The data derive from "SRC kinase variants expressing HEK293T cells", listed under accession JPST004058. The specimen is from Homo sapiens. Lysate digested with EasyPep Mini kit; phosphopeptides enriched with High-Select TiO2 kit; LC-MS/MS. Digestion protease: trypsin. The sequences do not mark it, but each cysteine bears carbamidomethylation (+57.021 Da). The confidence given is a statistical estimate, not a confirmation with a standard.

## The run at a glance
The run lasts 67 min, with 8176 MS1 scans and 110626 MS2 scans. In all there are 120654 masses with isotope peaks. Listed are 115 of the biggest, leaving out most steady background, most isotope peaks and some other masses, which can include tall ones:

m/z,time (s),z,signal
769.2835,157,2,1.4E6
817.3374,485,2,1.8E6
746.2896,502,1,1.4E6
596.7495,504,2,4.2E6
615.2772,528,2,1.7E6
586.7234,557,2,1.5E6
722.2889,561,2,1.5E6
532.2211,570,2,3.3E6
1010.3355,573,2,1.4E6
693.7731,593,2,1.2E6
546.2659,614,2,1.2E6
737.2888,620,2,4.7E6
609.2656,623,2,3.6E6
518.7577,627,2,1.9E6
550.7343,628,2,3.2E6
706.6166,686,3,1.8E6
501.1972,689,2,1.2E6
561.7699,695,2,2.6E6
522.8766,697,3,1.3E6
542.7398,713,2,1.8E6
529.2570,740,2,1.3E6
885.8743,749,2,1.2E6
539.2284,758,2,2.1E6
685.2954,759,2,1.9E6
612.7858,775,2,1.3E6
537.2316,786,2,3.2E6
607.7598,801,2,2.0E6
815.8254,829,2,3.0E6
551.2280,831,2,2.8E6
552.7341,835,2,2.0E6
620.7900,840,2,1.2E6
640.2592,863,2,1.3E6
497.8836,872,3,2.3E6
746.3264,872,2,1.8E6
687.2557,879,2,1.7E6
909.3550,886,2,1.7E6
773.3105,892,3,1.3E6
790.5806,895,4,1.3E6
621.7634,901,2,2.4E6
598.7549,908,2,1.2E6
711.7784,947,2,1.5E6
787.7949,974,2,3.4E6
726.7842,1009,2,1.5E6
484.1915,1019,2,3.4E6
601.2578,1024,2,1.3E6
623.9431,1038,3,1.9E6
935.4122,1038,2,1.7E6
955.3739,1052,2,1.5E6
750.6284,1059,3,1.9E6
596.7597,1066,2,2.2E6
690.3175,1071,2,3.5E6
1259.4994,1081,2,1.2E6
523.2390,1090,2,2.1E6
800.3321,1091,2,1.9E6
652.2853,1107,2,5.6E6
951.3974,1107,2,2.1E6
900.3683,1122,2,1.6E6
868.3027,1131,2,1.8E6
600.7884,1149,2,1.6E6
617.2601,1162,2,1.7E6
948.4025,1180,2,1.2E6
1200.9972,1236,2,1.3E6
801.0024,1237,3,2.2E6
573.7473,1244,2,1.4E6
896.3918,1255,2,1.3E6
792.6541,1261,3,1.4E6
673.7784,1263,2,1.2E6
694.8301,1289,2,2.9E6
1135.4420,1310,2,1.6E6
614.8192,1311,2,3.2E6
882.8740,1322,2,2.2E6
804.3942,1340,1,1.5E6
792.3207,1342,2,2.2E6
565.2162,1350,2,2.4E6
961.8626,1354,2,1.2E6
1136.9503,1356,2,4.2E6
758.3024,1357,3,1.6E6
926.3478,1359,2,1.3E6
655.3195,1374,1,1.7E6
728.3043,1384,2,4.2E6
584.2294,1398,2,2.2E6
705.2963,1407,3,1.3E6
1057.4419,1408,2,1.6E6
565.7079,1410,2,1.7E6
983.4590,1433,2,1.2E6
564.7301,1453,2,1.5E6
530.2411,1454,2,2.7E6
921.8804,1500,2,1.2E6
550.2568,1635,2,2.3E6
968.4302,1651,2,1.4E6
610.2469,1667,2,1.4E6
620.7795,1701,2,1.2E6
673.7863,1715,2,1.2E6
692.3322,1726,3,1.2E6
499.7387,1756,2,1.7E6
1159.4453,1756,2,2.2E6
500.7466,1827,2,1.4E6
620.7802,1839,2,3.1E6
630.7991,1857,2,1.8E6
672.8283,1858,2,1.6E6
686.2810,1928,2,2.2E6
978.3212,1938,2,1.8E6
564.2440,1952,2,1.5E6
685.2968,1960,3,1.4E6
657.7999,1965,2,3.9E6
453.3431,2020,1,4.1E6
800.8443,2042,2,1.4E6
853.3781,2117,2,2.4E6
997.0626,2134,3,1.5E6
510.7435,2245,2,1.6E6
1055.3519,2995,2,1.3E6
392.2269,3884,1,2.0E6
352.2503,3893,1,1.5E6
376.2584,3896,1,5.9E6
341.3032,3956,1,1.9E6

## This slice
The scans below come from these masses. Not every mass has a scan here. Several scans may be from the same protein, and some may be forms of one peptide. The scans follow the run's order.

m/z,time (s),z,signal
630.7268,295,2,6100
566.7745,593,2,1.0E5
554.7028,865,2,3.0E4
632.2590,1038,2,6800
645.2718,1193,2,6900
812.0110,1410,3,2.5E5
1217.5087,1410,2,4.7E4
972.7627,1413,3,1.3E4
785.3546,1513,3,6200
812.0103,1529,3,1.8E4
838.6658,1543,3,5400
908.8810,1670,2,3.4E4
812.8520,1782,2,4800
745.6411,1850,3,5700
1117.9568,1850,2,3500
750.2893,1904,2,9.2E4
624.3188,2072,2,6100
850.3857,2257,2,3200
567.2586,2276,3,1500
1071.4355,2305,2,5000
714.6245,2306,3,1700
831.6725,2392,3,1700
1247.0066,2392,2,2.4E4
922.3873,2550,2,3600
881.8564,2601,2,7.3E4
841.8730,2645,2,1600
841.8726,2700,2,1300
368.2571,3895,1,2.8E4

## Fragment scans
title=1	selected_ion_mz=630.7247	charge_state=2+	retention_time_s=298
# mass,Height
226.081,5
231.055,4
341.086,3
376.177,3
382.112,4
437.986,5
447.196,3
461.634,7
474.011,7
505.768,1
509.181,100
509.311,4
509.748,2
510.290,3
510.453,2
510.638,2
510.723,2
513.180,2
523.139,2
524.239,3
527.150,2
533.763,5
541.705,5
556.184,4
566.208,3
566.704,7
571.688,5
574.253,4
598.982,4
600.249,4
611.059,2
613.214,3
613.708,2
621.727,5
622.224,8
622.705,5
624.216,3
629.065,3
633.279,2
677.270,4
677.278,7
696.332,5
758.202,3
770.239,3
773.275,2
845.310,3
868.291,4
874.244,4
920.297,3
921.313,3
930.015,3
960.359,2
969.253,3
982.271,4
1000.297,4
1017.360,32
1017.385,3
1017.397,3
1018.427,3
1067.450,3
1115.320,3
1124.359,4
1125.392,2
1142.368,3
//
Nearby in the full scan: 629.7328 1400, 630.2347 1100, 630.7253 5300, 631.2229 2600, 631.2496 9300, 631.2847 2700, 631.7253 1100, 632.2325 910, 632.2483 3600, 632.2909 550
Assigned peaks:
376.177 → y_3+ +DNK
677.270 → y_6+ +GED
920.297 → y_7+ +Y[Phospho]
1017.360 → y_8+ +P
509.181 → y_8++
566.208 → y_9++ +N
770.239 → b_6+
1000.297 → b_8+ +DD
226.081 → b_2-H2O+
982.271 → b_8-H2O+
621.727 → parent-H2O++
341.086 → int PY[Phospho]
527.150 → int PY[Phospho]GE
Sequences that fit:
* ENPY[Phospho]GEDDNK [near certain]
From: Integrator complex subunit 14 (INTS14, Q96SY0)

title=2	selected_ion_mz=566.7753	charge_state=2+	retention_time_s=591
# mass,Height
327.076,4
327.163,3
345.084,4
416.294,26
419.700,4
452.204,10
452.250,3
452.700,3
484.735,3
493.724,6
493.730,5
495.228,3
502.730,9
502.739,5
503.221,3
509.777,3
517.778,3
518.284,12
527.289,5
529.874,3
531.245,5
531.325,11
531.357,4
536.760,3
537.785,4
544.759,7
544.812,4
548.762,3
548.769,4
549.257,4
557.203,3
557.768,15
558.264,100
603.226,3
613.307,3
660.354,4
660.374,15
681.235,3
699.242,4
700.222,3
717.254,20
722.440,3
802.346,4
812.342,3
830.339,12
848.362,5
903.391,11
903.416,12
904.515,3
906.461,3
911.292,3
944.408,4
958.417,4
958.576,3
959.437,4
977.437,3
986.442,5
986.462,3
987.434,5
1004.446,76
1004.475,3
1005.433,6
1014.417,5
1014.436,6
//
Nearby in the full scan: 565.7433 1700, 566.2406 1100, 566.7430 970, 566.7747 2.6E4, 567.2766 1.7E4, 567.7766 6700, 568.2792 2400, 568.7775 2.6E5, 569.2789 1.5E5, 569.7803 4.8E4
Assigned peaks:
416.294 → y_3+ +LKR
531.325 → y_4+ +D
660.374 → y_5+ +E
903.391 → y_6+ +Y[Phospho]
452.204 → y_6++
1004.446 → y_7+ +T
502.730 → y_7++
717.254 → b_5+
830.339 → b_6+ +L
958.417 → b_7+ +K
986.442 → y_7-H2O+
987.434 → y_7-NH3+
493.724 → y_7-H2O++
699.242 → b_5-H2O+
700.222 → b_5-NH3+
517.778 → parent-H3PO4++
557.768 → parent-H2O++
558.264 → parent-NH3++
327.076 → int TY[Phospho]-H2O
345.084 → int TY[Phospho]
Sequences that fit:
* KTY[Phospho]EDLKR [near certain]
From: Splicing factor 3A subunit 3 (SF3A3, Q12874)

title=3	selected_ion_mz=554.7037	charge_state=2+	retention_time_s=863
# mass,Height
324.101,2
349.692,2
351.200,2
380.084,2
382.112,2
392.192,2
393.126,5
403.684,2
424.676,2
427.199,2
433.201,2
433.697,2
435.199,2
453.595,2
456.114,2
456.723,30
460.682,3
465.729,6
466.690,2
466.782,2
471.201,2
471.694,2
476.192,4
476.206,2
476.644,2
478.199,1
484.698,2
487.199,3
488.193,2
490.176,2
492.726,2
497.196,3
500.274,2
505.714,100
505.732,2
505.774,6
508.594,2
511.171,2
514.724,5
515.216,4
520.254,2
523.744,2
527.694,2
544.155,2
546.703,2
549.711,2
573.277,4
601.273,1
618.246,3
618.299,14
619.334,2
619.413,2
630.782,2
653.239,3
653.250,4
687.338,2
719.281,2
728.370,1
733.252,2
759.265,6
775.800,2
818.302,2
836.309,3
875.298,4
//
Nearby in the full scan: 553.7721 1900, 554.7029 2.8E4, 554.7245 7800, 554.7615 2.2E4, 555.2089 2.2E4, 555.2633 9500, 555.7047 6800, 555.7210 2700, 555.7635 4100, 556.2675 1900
Assigned peaks:
618.299 → y_4+
476.644 → y_6++ +S[Phospho]S[Phospho]
324.101 → b_2+ +RS[Phospho]
601.273 → y_4-NH3+
393.126 → b_3-H3PO4+
836.309 → b_6-H3PO4+
505.714 → parent-H3PO4++
Sequences that fit:
* RS[Phospho]S[Phospho]QEWR [near certain]
From: Sclerostin domain-containing protein 1 (SOSTDC1, Q6X4U4)

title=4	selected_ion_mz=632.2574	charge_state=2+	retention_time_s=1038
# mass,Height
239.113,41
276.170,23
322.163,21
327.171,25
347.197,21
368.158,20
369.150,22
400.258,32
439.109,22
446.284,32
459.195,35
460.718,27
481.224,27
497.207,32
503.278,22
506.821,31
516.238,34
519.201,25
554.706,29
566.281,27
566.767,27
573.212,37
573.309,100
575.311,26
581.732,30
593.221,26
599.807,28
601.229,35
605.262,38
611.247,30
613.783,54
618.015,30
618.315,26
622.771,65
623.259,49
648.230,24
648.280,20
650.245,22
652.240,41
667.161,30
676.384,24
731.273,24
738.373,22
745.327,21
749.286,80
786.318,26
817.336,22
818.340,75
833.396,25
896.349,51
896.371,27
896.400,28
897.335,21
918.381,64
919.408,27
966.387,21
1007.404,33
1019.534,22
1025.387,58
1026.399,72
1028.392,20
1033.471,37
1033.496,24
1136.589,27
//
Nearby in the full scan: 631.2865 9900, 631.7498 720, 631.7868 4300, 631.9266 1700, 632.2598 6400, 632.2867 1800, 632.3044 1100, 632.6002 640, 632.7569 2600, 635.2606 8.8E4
Assigned peaks:
276.170 → y_2+ +TR
519.201 → y_3+ +Y[Phospho]
648.230 → y_4+ +E
749.286 → y_5+ +T
896.349 → y_6+ +F
1025.387 → y_7+ +E
581.732 → y_8++ +H
239.113 → b_2+ +TH
368.158 → b_3+ +E
745.327 → b_6+ +FTE
731.273 → y_5-H2O+
1007.404 → y_7-H2O+
573.212 → y_8-NH3++
497.207 → b_4-H2O+
623.259 → parent-H2O++
1026.399 → y_7+ isotope
Sequences that fit:
* THEFTEY[Phospho]TR [near certain]
From: Zinc finger protein 711 (ZNF711, Q9Y462)

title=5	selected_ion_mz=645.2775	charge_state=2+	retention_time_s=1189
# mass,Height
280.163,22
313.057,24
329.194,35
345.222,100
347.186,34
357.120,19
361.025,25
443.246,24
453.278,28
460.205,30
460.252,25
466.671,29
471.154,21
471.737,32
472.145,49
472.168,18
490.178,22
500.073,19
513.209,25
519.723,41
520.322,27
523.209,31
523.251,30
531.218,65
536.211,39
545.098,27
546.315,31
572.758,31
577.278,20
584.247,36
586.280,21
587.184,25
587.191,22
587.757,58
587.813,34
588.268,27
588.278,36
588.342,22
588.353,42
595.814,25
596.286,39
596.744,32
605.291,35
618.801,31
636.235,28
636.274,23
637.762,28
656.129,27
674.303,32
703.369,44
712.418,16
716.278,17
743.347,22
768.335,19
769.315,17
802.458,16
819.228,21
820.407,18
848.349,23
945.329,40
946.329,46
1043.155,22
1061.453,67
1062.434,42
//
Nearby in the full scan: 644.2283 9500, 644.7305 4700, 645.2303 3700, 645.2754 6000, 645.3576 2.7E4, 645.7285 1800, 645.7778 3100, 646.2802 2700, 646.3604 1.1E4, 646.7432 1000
Assigned peaks:
345.222 → y_3+ +GLR
460.252 → y_4+ +D
588.342 → y_5+ +K
703.369 → y_6+ +D
531.218 → y_8++ +Y[Phospho]D
587.757 → y_9++ +L
472.145 → b_3+ +DLY[Phospho]
596.286 → parent-H3PO4++
Sequences that fit:
* DLY[Phospho]DDKDGLR [near certain]
From: Splicing factor 3A subunit 3 (SF3A3, Q12874)

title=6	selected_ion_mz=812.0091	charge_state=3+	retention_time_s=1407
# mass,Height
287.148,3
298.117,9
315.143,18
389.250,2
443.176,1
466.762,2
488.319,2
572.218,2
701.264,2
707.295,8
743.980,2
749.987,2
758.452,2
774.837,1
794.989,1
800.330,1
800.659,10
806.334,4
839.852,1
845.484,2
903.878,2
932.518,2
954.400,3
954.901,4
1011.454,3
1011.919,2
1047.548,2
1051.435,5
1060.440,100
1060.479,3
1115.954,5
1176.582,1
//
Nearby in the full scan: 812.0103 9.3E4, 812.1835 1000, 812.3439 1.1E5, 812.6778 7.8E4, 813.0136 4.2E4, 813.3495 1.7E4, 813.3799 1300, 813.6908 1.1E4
Assigned peaks:
389.250 → y_3+ +NKK
488.319 → y_4+ +V
758.452 → y_7+ +GNV
845.484 → y_8+ +S
932.518 → y_9+ +S
466.762 → y_9++
1047.548 → y_10+ +D
1176.582 → y_11+ +E
774.837 → y_13++ +EY[Phospho]
903.878 → y_15++ +EE
954.400 → y_16++ +T
1011.919 → y_17++ +D
1060.440 → y_18++ +P
707.295 → y_18+++
749.987 → y_19+++ +Q
315.143 → b_2+ +WQ
1051.435 → y_18-H2O++
1115.954 → y_19-NH3++
298.117 → b_2-NH3+
287.148 → a_2+
806.334 → parent-NH3+++
443.176 → int PDTE
572.218 → int PDTEE
701.264 → int PDTEEE
954.901 → y_16++ isotope
Sequences that fit:
* WQPDTEEEY[Phospho]EDSSGNVVNKK [near certain]
From: Splicing factor 3A subunit 3 (SF3A3, Q12874)

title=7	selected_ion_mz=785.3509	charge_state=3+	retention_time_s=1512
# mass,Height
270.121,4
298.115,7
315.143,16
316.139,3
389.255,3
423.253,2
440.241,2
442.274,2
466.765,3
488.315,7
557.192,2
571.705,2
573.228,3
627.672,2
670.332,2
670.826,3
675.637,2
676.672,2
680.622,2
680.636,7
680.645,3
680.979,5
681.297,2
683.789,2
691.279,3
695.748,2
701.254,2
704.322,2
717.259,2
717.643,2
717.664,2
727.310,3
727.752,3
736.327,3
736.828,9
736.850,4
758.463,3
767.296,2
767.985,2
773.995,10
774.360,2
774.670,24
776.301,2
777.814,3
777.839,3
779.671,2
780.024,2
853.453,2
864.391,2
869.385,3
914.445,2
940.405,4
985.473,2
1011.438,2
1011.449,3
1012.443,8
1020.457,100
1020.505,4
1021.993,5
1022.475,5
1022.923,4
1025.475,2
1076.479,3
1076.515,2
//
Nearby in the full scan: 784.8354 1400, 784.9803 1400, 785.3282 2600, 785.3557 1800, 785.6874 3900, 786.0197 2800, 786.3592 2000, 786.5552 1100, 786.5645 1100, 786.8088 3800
Compared with scan 6, this peptide measures about 79.97 Da lighter. Shared peaks include scan 6's b_2+, y_3+, y_4+, y_7+ and y_9++. Moved by the same mass, divided by the ion's charge: scan 6's y_18++ to 1020.457, y_18+++ to 680.645.
Assigned peaks:
389.255 → y_3+ +NKK
488.315 → y_4+ +V
758.463 → y_7+ +GNV
423.253 → y_8++ +S
466.765 → y_9++ +S
670.332 → y_12++ +YED
1020.457 → y_18++
680.645 → y_18+++
315.143 → b_2+ +WQ
1011.449 → y_18-H2O++
298.115 → b_2-NH3+
779.671 → parent-NH3+++
680.979 → y_18+++ isotope
Sequences that fit:
* WQPDTEEEYEDSSGNVVNKK [very likely]
From: Splicing factor 3A subunit 3 (SF3A3, Q12874)

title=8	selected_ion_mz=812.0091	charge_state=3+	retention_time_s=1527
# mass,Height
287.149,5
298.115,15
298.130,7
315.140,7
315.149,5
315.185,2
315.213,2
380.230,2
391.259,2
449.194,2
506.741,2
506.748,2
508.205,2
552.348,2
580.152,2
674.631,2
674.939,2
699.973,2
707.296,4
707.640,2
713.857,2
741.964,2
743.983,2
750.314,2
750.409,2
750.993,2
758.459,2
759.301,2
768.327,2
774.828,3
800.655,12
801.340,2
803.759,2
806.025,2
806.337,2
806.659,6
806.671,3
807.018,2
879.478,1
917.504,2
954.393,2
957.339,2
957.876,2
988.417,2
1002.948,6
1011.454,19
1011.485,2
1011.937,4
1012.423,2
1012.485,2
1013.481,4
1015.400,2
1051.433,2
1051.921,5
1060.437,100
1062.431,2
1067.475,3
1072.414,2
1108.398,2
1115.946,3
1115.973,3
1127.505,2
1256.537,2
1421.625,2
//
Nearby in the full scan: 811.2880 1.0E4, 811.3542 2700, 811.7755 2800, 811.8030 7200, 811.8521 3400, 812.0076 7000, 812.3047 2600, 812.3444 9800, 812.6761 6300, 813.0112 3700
Assigned peaks:
758.459 → y_7+
1012.485 → y_9+ +S[Phospho]S
506.748 → y_9++
1127.505 → y_10+ +D
1256.537 → y_11+ +E
774.828 → y_13++ +EY
954.393 → y_16++ +TEE
674.939 → y_17+++ +D
1060.437 → y_18++ +P
707.296 → y_18+++
315.149 → b_2+ +WQ
1015.400 → b_8+
1011.454 → y_18-H3PO4++
1051.433 → y_18-H2O++
1051.921 → y_18-NH3++
1115.946 → y_19-NH3++
298.115 → b_2-NH3+
287.149 → a_2+
806.337 → parent-NH3+++
806.671 → parent-NH3+++ isotope
Sequences that fit:
* WQPDTEEEYEDS[Phospho]SGNVVNKK [toss-up]
* WQPDTEEEYEDSS[Phospho]GNVVNKK [toss-up]
Same sequence; the site is what is uncertain.
From: Splicing factor 3A subunit 3 (SF3A3, Q12874)

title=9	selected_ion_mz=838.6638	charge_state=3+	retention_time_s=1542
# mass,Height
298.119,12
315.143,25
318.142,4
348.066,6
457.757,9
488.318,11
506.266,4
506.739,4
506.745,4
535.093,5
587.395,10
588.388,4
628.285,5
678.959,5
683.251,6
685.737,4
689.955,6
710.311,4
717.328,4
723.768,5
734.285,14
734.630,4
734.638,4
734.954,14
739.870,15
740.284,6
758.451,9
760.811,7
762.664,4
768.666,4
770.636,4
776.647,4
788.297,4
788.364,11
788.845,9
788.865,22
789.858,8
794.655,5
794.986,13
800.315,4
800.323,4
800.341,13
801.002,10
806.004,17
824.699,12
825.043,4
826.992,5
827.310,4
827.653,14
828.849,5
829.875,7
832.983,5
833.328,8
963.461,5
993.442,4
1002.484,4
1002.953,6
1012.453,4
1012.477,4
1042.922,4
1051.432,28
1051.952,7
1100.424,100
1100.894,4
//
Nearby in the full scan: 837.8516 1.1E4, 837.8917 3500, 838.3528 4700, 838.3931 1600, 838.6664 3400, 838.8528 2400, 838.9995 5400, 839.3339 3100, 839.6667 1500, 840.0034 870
Assigned peaks:
488.318 → y_4+
587.395 → y_5+ +V
758.451 → y_7+ +GN
1012.477 → y_9+ +S[Phospho]S
506.745 → y_9++
1100.424 → y_18++
315.143 → b_2+ +WQ
457.757 → y_9-H3PO4++
1051.432 → y_18-H3PO4++
298.119 → b_2-NH3+
740.284 → b_6-NH3+
806.004 → parent-H3PO4+++
832.983 → parent-NH3+++
Sequences that fit:
* WQPDTEEEY[Phospho]EDS[Phospho]SGNVVNKK [toss-up]
* WQPDTEEEY[Phospho]EDSS[Phospho]GNVVNKK [long shot]
* WQPDT[Phospho]EEEYEDS[Phospho]SGNVVNKK [long shot]
* WQPDT[Phospho]EEEYEDSS[Phospho]GNVVNKK [long shot]
Same sequence; the site is what is uncertain.
From: Splicing factor 3A subunit 3 (SF3A3, Q12874)

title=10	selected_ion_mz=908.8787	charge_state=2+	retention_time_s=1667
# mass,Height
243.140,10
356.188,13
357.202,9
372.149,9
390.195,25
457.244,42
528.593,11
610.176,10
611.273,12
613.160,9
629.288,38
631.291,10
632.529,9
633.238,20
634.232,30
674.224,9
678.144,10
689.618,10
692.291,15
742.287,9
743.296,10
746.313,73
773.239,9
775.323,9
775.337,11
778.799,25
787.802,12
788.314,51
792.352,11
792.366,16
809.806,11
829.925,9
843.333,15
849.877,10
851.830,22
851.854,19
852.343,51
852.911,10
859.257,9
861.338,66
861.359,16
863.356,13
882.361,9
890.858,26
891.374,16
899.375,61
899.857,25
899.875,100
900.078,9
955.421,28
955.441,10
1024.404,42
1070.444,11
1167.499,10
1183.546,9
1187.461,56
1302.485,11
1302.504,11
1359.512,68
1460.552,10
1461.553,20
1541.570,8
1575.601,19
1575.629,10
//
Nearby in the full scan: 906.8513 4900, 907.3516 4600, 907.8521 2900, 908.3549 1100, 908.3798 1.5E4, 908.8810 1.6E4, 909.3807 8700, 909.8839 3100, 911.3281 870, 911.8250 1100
Assigned peaks:
390.195 → y_4+
633.238 → y_5+ +Y[Phospho]
746.313 → y_6+ +L
861.338 → y_7+ +D
1024.404 → y_8+ +Y
1187.461 → y_9+ +Y
1302.485 → y_10+ +D
1359.512 → y_11+ +G
1460.552 → y_12+ +T
787.802 → y_13++ +N
851.830 → y_14++ +Q
356.188 → b_3+ +IQN
457.244 → b_4+ +T
629.288 → b_6+ +GD
792.352 → b_7+ +Y
955.421 → b_8+ +Y
1070.444 → b_9+ +D
1183.546 → b_10+ +L
843.333 → y_7-H2O+
778.799 → y_13-H2O++
611.273 → b_6-H2O+
775.323 → b_7-NH3+
899.375 → parent-H2O++
899.857 → parent-NH3++
899.875 → parent-H2O++ isotope
1461.553 → y_12+ isotope
Sequences that fit:
* IQNTGDYYDLY[Phospho]GGEK as its M+1 isotope [very likely]
From: Tyrosine-protein phosphatase non-receptor type 11 (PTPN11, Q06124)

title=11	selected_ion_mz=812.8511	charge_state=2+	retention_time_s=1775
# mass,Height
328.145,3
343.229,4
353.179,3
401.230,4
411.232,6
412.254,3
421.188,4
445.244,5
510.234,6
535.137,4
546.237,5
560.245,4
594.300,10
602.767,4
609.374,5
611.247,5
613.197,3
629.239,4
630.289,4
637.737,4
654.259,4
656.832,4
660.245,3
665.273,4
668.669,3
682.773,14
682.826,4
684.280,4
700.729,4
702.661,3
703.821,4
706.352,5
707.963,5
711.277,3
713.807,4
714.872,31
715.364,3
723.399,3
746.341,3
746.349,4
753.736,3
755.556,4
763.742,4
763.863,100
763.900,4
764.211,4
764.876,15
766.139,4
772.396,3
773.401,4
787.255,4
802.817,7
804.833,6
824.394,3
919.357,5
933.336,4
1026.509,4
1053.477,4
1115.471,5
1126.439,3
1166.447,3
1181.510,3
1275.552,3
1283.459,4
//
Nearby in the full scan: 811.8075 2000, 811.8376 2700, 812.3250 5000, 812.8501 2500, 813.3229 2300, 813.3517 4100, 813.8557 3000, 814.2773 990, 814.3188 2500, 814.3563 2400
Assigned peaks:
343.229 → y_3+ +PVK
510.234 → y_4+ +S[Phospho]
706.352 → y_6+ +PV
654.259 → y_10++
682.773 → y_11++ +G
919.357 → b_7+
1115.471 → b_9+ +PV
412.254 → y_4-H3PO4+
763.863 → parent-H3PO4++
560.245 → int PVS[Phospho]PV
Sequences that fit:
* FIGS[Phospho]PRT[Phospho]PVS[Phospho]PVK [toss-up]
From: Ribosomal protein S6 kinase beta-1 (RPS6KB1, P23443), if the peptide is right

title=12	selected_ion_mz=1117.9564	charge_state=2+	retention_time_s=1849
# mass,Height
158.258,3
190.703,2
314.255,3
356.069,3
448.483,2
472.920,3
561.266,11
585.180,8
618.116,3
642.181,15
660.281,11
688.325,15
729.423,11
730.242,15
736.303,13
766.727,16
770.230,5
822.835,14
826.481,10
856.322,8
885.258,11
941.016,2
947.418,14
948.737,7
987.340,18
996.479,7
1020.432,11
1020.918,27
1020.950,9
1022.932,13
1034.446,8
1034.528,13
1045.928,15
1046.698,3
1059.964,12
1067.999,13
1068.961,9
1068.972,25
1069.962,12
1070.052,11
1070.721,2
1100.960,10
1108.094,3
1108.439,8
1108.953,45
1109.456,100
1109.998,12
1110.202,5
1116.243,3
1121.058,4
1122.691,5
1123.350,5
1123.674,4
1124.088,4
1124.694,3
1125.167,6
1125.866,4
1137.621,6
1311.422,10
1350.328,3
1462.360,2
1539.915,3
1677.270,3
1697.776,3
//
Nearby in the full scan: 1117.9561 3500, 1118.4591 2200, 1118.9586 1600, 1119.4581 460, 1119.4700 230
Assigned peaks:
729.423 → y_6+
826.481 → y_7+ +P
770.230 → b_6+
885.258 → b_7+ +D
1137.621 → y_10-H3PO4+
947.418 → y_16-H3PO4++
1068.972 → parent-H3PO4++
1108.953 → parent-H2O++
1109.456 → parent-NH3++
642.181 → int PY[Phospho]GED
Sequences that fit:
* ENPY[Phospho]GEDDNKS[Phospho]PFPLQPK [very likely]
From: Integrator complex subunit 14 (INTS14, Q96SY0)

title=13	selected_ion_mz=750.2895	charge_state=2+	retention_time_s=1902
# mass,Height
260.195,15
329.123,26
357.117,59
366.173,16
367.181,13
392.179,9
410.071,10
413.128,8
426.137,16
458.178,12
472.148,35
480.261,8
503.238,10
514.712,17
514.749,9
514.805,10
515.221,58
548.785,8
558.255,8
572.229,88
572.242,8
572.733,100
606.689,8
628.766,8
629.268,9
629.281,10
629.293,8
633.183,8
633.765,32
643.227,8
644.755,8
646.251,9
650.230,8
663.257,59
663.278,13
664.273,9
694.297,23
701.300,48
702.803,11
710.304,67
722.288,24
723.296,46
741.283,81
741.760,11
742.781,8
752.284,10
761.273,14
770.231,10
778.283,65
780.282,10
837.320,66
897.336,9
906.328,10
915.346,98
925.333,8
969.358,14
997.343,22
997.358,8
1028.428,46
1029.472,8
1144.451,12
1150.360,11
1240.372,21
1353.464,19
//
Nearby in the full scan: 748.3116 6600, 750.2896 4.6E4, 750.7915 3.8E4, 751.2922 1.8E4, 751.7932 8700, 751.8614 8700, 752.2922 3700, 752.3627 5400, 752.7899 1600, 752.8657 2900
Assigned peaks:
260.195 → y_2+ +LK
663.257 → y_4+ +CY[Phospho]
778.283 → y_5+ +D
915.346 → y_6+ +H
458.178 → y_6++
1028.428 → y_7+ +L
514.712 → y_7++
572.229 → y_8++ +D
628.766 → y_9++ +L
357.117 → b_2+ +Y[Phospho]L
472.148 → b_3+ +D
722.288 → b_5+ +LH
837.320 → b_6+ +D
997.343 → b_7+ +C
1240.372 → b_8+ +Y[Phospho]
1353.464 → b_9+ +L
897.336 → y_6-H2O+
329.123 → a_2+
694.297 → a_5+
969.358 → a_7+
701.300 → parent-H3PO4++
741.283 → parent-H2O++
741.760 → parent-NH3++
572.733 → y_8++ isotope
629.268 → y_9++ isotope
Sequences that fit:
* Y[Phospho]LDLHDCY[Phospho]LK [near certain]
From: Splicing factor 3A subunit 3 (SF3A3, Q12874)

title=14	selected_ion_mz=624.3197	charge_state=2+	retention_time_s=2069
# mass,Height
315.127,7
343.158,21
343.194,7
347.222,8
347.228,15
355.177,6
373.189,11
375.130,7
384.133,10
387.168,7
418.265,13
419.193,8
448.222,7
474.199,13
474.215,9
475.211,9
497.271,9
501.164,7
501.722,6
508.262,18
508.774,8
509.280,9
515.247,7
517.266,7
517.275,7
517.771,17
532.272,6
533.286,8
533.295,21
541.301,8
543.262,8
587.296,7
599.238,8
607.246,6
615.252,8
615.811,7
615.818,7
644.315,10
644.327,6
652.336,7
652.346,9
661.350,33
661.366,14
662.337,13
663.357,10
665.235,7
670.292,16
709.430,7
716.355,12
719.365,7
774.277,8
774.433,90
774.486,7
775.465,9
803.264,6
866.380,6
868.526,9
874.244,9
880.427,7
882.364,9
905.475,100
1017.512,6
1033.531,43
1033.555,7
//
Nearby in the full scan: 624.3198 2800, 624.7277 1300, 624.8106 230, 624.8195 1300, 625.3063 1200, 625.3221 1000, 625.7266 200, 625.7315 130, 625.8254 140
Assigned peaks:
347.228 → y_3+ +ISK
418.265 → y_4+ +A
533.295 → y_5+ +D
661.350 → y_6+ +Q
774.433 → y_7+ +L
905.475 → y_8+ +M
1033.531 → y_9+ +Q
517.275 → y_9++
343.158 → b_3+ +DVQ
474.199 → b_4+ +M
644.327 → y_6-NH3+
508.262 → y_9-H2O++
615.811 → parent-NH3++
315.127 → int QDA
373.189 → int QML
Sequences that fit:
* DVQMLQDAISK [near certain]
From: Hsp90 co-chaperone Cdc37 (CDC37, Q16543)

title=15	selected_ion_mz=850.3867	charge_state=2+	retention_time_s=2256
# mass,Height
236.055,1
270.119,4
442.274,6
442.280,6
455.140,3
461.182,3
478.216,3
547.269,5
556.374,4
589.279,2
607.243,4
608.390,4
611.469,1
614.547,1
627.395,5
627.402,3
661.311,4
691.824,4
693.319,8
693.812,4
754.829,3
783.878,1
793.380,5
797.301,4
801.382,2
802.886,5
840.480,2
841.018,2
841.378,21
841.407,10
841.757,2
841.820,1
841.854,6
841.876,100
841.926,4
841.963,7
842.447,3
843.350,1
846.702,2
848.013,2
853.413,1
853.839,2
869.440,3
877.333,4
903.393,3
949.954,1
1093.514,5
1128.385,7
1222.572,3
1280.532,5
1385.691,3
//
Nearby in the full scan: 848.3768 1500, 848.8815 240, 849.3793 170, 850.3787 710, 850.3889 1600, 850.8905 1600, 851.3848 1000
Assigned peaks:
442.280 → y_4+
869.440 → y_7+ +Y[Phospho]AL
1093.514 → y_9+ +SH
547.269 → y_9++
1222.572 → y_10+ +E
693.319 → y_11++ +Y
478.216 → b_3+ +QWY
607.243 → b_4+ +E
461.182 → b_3-NH3+
1128.385 → b_8-NH3+
754.829 → b_12-NH3++
801.382 → parent-H3PO4++
841.378 → parent-H2O++
841.876 → parent-NH3++
Sequences that fit:
* QWYESHY[Phospho]ALPLGR [very likely]
From: Small ribosomal subunit protein eS8 (RPS8, P62241)

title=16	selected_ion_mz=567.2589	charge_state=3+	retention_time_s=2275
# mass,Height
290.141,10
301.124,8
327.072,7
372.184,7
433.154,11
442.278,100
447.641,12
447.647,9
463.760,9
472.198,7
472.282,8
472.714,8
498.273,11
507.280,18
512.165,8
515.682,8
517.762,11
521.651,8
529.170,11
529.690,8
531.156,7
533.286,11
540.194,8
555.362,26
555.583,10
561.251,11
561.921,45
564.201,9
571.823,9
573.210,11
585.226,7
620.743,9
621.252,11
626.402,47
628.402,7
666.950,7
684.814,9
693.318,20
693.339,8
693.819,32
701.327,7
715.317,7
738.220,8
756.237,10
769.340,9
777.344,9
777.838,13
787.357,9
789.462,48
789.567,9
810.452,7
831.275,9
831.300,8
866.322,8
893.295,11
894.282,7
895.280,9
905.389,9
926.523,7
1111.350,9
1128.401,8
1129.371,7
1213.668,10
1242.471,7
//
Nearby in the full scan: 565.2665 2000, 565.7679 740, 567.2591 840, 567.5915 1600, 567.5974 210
Assigned peaks:
442.278 → y_4+
555.362 → y_5+ +L
626.402 → y_6+ +A
789.462 → y_7+ +Y
926.523 → y_8+ +H
463.760 → y_8++
507.280 → y_9++ +S
693.318 → y_11++ +Y[Phospho]E
573.210 → b_8++
498.273 → y_9-H2O++
777.838 → y_12-NH3++
756.237 → b_5-H2O+
893.295 → b_6-H2O+
894.282 → b_6-NH3+
447.647 → b_6-NH3++
564.201 → b_8-H2O++
620.743 → b_9-H2O++
561.251 → parent-H2O+++
693.819 → y_11++ isotope
Sequences that fit:
* QWY[Phospho]ESHYALPLGR [near certain]
From: Small ribosomal subunit protein eS8 (RPS8, P62241)

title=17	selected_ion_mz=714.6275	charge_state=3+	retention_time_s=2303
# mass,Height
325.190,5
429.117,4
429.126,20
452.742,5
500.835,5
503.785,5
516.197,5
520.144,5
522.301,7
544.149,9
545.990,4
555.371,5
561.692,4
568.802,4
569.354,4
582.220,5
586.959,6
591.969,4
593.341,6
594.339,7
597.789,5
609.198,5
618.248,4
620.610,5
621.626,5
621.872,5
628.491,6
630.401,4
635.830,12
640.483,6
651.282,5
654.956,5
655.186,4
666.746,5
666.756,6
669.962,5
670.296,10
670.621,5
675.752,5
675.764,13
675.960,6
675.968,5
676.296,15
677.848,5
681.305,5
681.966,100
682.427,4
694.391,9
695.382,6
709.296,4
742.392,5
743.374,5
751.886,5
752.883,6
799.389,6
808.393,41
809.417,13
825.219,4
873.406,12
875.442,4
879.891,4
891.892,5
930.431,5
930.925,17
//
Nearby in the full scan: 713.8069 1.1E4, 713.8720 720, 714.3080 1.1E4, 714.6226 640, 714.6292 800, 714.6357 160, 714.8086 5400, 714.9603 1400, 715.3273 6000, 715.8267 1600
Assigned peaks:
522.301 → y_4+
593.341 → y_5+ +A
694.391 → y_6+ +T
809.417 → y_7+ +D
635.830 → y_11++
808.393 → y_14++ +DET
930.431 → y_16++ +DE
452.742 → y_8-H2O++
677.848 → y_12-NH3++
799.389 → y_14-H2O++
429.126 → b_4-H3PO4+
544.149 → b_5-H3PO4+
561.692 → b_10-H3PO4++
618.248 → b_11-H3PO4++
675.752 → b_12-H3PO4++
681.966 → parent-H3PO4+++
325.190 → int PNI
Sequences that fit:
* S[Phospho]DDEDETHPNIDTASLFR [near certain]
From: Hsp90 co-chaperone Cdc37 (CDC37, Q16543)

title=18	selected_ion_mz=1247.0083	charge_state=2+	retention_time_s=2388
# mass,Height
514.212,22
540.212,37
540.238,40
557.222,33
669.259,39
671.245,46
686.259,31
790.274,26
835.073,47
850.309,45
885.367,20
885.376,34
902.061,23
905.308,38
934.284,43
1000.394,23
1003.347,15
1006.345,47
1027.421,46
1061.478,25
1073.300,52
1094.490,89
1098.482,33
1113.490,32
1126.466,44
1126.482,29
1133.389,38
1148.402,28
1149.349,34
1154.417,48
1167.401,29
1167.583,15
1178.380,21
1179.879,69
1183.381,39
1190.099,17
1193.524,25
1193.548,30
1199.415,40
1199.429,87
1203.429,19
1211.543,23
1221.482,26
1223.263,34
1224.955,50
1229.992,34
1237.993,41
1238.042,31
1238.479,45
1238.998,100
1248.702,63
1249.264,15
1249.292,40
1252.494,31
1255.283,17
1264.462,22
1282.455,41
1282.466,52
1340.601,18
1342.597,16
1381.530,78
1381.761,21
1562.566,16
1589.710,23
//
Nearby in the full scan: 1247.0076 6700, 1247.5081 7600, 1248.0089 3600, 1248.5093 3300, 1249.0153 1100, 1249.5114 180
Assigned peaks:
790.274 → y_6+
905.308 → y_7+ +D
1006.345 → y_8+ +T
1282.466 → y_10+ +EF
1381.530 → y_11+ +V
557.222 → b_5+
686.259 → b_6+ +E
885.367 → b_8+ +AQ
1211.543 → b_11+ +NLV
1340.601 → b_12+ +E
1264.462 → y_10-H2O+
1094.490 → b_10-H2O+
1193.548 → b_11-H2O+
1237.993 → parent-H2O++
1238.479 → parent-NH3++
514.212 → int PSEEA
Sequences that fit:
* ENPSEEAQNLVEFTDEEGY[Phospho]GR [very likely]
From: Splicing factor 3A subunit 3 (SF3A3, Q12874)

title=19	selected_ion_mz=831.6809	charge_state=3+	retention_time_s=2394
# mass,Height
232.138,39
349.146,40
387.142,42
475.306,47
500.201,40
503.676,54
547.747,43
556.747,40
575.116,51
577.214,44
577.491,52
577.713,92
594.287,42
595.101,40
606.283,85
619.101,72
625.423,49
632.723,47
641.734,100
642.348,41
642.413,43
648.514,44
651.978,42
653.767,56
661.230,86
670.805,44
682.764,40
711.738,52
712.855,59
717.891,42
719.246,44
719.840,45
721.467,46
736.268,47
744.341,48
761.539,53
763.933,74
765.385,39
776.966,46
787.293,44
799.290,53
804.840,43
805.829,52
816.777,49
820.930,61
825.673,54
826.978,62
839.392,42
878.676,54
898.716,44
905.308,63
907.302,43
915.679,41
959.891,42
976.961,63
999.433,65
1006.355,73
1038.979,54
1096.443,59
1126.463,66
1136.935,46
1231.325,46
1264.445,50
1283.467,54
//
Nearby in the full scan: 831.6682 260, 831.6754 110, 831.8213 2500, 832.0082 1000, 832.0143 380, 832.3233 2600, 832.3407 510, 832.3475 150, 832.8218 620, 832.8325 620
Assigned peaks:
232.138 → y_2+ +GR
661.230 → y_5+ +EGY[Phospho]
905.308 → y_7+ +DE
1006.355 → y_8+ +T
503.676 → y_8++
577.214 → y_9++ +F
641.734 → y_10++ +E
804.840 → y_13++ +NLV
1264.445 → y_10-H2O+
632.723 → y_10-H2O++
682.764 → y_11-NH3++
959.891 → y_16-H2O++
825.673 → parent-H2O+++
Sequences that fit:
* ENPSEEAQNLVEFTDEEGY[Phospho]GR [very likely]
From: Splicing factor 3A subunit 3 (SF3A3, Q12874)

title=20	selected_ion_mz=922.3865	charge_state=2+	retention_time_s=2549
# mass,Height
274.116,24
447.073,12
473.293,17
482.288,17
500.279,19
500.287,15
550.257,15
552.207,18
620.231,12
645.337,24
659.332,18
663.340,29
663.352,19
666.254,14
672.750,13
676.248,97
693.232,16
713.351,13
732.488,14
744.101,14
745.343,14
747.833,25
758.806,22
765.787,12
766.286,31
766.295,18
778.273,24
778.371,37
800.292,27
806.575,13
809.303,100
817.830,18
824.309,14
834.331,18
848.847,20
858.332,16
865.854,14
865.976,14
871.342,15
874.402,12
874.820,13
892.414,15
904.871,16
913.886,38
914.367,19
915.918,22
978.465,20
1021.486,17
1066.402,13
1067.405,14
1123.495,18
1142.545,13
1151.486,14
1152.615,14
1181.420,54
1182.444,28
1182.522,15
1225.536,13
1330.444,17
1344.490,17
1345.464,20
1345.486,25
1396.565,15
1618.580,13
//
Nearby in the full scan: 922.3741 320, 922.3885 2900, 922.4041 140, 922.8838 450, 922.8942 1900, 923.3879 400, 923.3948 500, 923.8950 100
Assigned peaks:
676.248 → y_5+
1066.402 → y_8+ +NEF
1181.420 → y_9+ +D
1344.490 → y_10+ +Y
672.750 → y_10++
765.787 → y_11++ +W
809.303 → y_12++ +S
865.854 → y_13++ +I
500.287 → b_4+
663.352 → b_5+ +Y
778.371 → b_6+ +D
892.414 → b_7+ +N
1225.536 → b_10+ +EFG
800.292 → y_12-H2O++
645.337 → b_5-H2O+
874.402 → b_7-H2O+
1151.486 → b_9-NH3+
913.886 → parent-NH3++
552.207 → int SWYD
766.295 → y_11++ isotope
1067.405 → y_8+ isotope
1345.486 → y_10+ isotope
Sequences that fit:
* LISWYDNEFGY[Phospho]SNR [very likely]
From: Glyceraldehyde-3-phosphate dehydrogenase (GAPDH, P04406)

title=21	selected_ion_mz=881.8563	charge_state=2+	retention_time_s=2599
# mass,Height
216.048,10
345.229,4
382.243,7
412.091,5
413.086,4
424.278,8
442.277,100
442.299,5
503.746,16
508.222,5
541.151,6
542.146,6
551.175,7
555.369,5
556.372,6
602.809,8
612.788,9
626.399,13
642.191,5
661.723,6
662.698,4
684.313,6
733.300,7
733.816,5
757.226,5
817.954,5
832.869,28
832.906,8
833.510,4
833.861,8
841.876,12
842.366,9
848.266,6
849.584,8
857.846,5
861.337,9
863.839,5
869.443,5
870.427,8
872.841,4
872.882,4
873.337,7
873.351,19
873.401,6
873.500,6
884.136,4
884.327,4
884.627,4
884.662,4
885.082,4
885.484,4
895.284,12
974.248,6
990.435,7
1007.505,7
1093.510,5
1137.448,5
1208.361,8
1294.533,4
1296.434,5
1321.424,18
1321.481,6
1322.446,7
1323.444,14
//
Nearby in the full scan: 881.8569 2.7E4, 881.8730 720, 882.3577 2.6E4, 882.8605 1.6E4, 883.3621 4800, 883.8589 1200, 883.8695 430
Compared with scan 15, the neutral mass is about 62.94 Da heavier. The peaks in common include scan 15's y_4+, y_7+ and y_9+. Moved by the same mass: scan 15's b_3+ to 541.151.
Assigned peaks:
345.229 → y_3+ +LGR
442.277 → y_4+ +P
555.369 → y_5+ +L
626.399 → y_6+ +A
869.443 → y_7+ +Y[Phospho]
503.746 → y_8++ +H
1093.510 → y_9+ +S
733.300 → y_11++ +Y[Phospho]E
541.151 → b_3+ +[Gln->pyro-Glu]-QWY[Phospho]
757.226 → b_5+ +ES
1208.361 → b_8+ +HY[Phospho]A
1321.424 → b_9+ +L
832.869 → parent-H3PO4++
872.841 → parent-H2O++
873.337 → parent-NH3++
Sequences that fit:
* [Gln->pyro-Glu]-QWY[Phospho]ESHY[Phospho]ALPLGR [near certain]
From: Small ribosomal subunit protein eS8 (RPS8, P62241)

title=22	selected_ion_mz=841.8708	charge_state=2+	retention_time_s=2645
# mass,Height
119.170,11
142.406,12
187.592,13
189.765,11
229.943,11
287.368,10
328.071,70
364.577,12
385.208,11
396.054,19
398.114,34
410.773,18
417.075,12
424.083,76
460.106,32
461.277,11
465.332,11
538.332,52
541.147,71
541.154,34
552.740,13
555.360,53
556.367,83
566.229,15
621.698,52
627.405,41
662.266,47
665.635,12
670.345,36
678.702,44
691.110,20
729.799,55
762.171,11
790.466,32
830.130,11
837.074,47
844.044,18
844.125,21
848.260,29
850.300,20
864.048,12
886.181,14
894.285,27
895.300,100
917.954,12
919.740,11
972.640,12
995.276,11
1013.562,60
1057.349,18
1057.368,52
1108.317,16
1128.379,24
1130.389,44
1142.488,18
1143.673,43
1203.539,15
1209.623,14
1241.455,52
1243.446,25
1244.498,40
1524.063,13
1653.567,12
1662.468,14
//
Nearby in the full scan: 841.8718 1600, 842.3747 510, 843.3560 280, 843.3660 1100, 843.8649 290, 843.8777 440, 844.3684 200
Against scan 21, this peptide measures about 79.97 Da lighter. The peaks in common include that scan's b_3+ and y_5+. Moved by the same mass: scan 21's b_8+ to 1128.379, b_9+ to 1241.455, y_9+ to 1013.562.
Assigned peaks:
555.360 → y_5+
1013.562 → y_9+
541.147 → b_3+ +[Gln->pyro-Glu]-QWY[Phospho]
894.285 → b_6+ +ESH
1057.349 → b_7+ +Y
1128.379 → b_8+ +A
1241.455 → b_9+ +L
538.332 → y_5-NH3+
Sequences that fit:
* [Gln->pyro-Glu]-QWY[Phospho]ESHYALPLGR [near certain]
From: Small ribosomal subunit protein eS8 (RPS8, P62241)

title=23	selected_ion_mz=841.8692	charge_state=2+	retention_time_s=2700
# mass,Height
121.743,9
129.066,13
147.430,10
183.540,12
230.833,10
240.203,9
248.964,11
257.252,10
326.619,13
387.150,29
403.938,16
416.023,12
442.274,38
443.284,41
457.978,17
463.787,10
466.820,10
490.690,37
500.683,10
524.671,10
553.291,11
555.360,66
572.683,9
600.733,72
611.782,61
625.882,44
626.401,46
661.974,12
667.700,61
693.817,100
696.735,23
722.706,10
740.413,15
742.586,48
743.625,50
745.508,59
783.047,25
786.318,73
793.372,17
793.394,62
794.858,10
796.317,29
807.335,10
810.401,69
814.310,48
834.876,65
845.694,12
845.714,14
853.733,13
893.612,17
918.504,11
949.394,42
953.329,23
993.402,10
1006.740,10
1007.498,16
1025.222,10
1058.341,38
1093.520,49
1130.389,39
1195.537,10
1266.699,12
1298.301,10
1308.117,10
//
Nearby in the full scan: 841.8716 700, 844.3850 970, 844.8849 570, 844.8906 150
Against scan 21, this peptide measures about 79.97 Da lighter. Recurring here: that scan's y_4+, y_5+, y_6+ and y_9+.
Assigned peaks:
442.274 → y_4+
555.360 → y_5+ +L
626.401 → y_6+ +A
1093.520 → y_9+ +SHY[Phospho]
611.782 → y_10++ +E
814.310 → b_6+
796.317 → b_6-H2O+
786.318 → a_6+
Sequences that fit:
* [Gln->pyro-Glu]-QWYESHY[Phospho]ALPLGR [very likely]
From: Small ribosomal subunit protein eS8 (RPS8, P62241)

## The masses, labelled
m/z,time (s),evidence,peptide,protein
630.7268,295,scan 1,ENPY[Phospho]GEDDNK,INTS14
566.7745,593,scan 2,KTY[Phospho]EDLKR,SF3A3
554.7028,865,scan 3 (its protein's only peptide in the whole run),RS[Phospho]S[Phospho]QEWR,SOSTDC1 (rests on one peptide)
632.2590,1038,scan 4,THEFTEY[Phospho]TR,ZNF711
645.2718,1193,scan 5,DLY[Phospho]DDKDGLR,SF3A3
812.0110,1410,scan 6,WQPDTEEEY[Phospho]EDSSGNVVNKK,SF3A3
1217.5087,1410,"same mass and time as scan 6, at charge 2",WQPDTEEEY[Phospho]EDSSGNVVNKK,SF3A3
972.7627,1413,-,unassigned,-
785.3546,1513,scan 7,WQPDTEEEYEDSSGNVVNKK,SF3A3
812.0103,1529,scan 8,WQPDTEEEYEDS[Phospho]SGNVVNKK (site uncertain),SF3A3
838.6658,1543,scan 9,WQPDTEEEY[Phospho]EDS[Phospho]SGNVVNKK (site uncertain),SF3A3
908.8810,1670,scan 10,IQNTGDYYDLY[Phospho]GGEK as its M+1 isotope,PTPN11
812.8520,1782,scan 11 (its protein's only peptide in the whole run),FIGS[Phospho]PRT[Phospho]PVS[Phospho]PVK (only a guess),"RPS6KB1, if the peptide is right (rests on one peptide)"
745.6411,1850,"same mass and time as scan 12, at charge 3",ENPY[Phospho]GEDDNKS[Phospho]PFPLQPK,INTS14
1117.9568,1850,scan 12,ENPY[Phospho]GEDDNKS[Phospho]PFPLQPK,INTS14
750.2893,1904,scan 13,Y[Phospho]LDLHDCY[Phospho]LK,SF3A3
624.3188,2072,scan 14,DVQMLQDAISK,CDC37
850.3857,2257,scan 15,QWYESHY[Phospho]ALPLGR,RPS8
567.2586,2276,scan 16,QWY[Phospho]ESHYALPLGR,RPS8
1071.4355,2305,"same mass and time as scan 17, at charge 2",S[Phospho]DDEDETHPNIDTASLFR,CDC37
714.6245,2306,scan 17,S[Phospho]DDEDETHPNIDTASLFR,CDC37
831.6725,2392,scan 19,ENPSEEAQNLVEFTDEEGY[Phospho]GR,SF3A3
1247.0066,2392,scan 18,ENPSEEAQNLVEFTDEEGY[Phospho]GR,SF3A3
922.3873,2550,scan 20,LISWYDNEFGY[Phospho]SNR,GAPDH
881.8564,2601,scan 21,[Gln->pyro-Glu]-QWY[Phospho]ESHY[Phospho]ALPLGR,RPS8
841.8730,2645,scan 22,[Gln->pyro-Glu]-QWY[Phospho]ESHYALPLGR,RPS8
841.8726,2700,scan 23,[Gln->pyro-Glu]-QWYESHY[Phospho]ALPLGR,RPS8
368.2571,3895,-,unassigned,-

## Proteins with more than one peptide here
- Scans 1 and 12: 2 peptides of Integrator complex subunit 14 (INTS14, Q96SY0). These scans cover residues 377-394 of its 518 residues.
- Scans 2, 5, 6, 7, 8, 9, 13, 18 and 19: 5 peptides of Splicing factor 3A subunit 3 (SF3A3, Q12874). These scans cover residues 59-68, 118-148 and 471-497 of its 501 residues.
- Scans 14 and 17: 2 peptides of Hsp90 co-chaperone Cdc37 (CDC37, Q16543). These scans cover residues 13-30 and 313-323 of its 378 residues.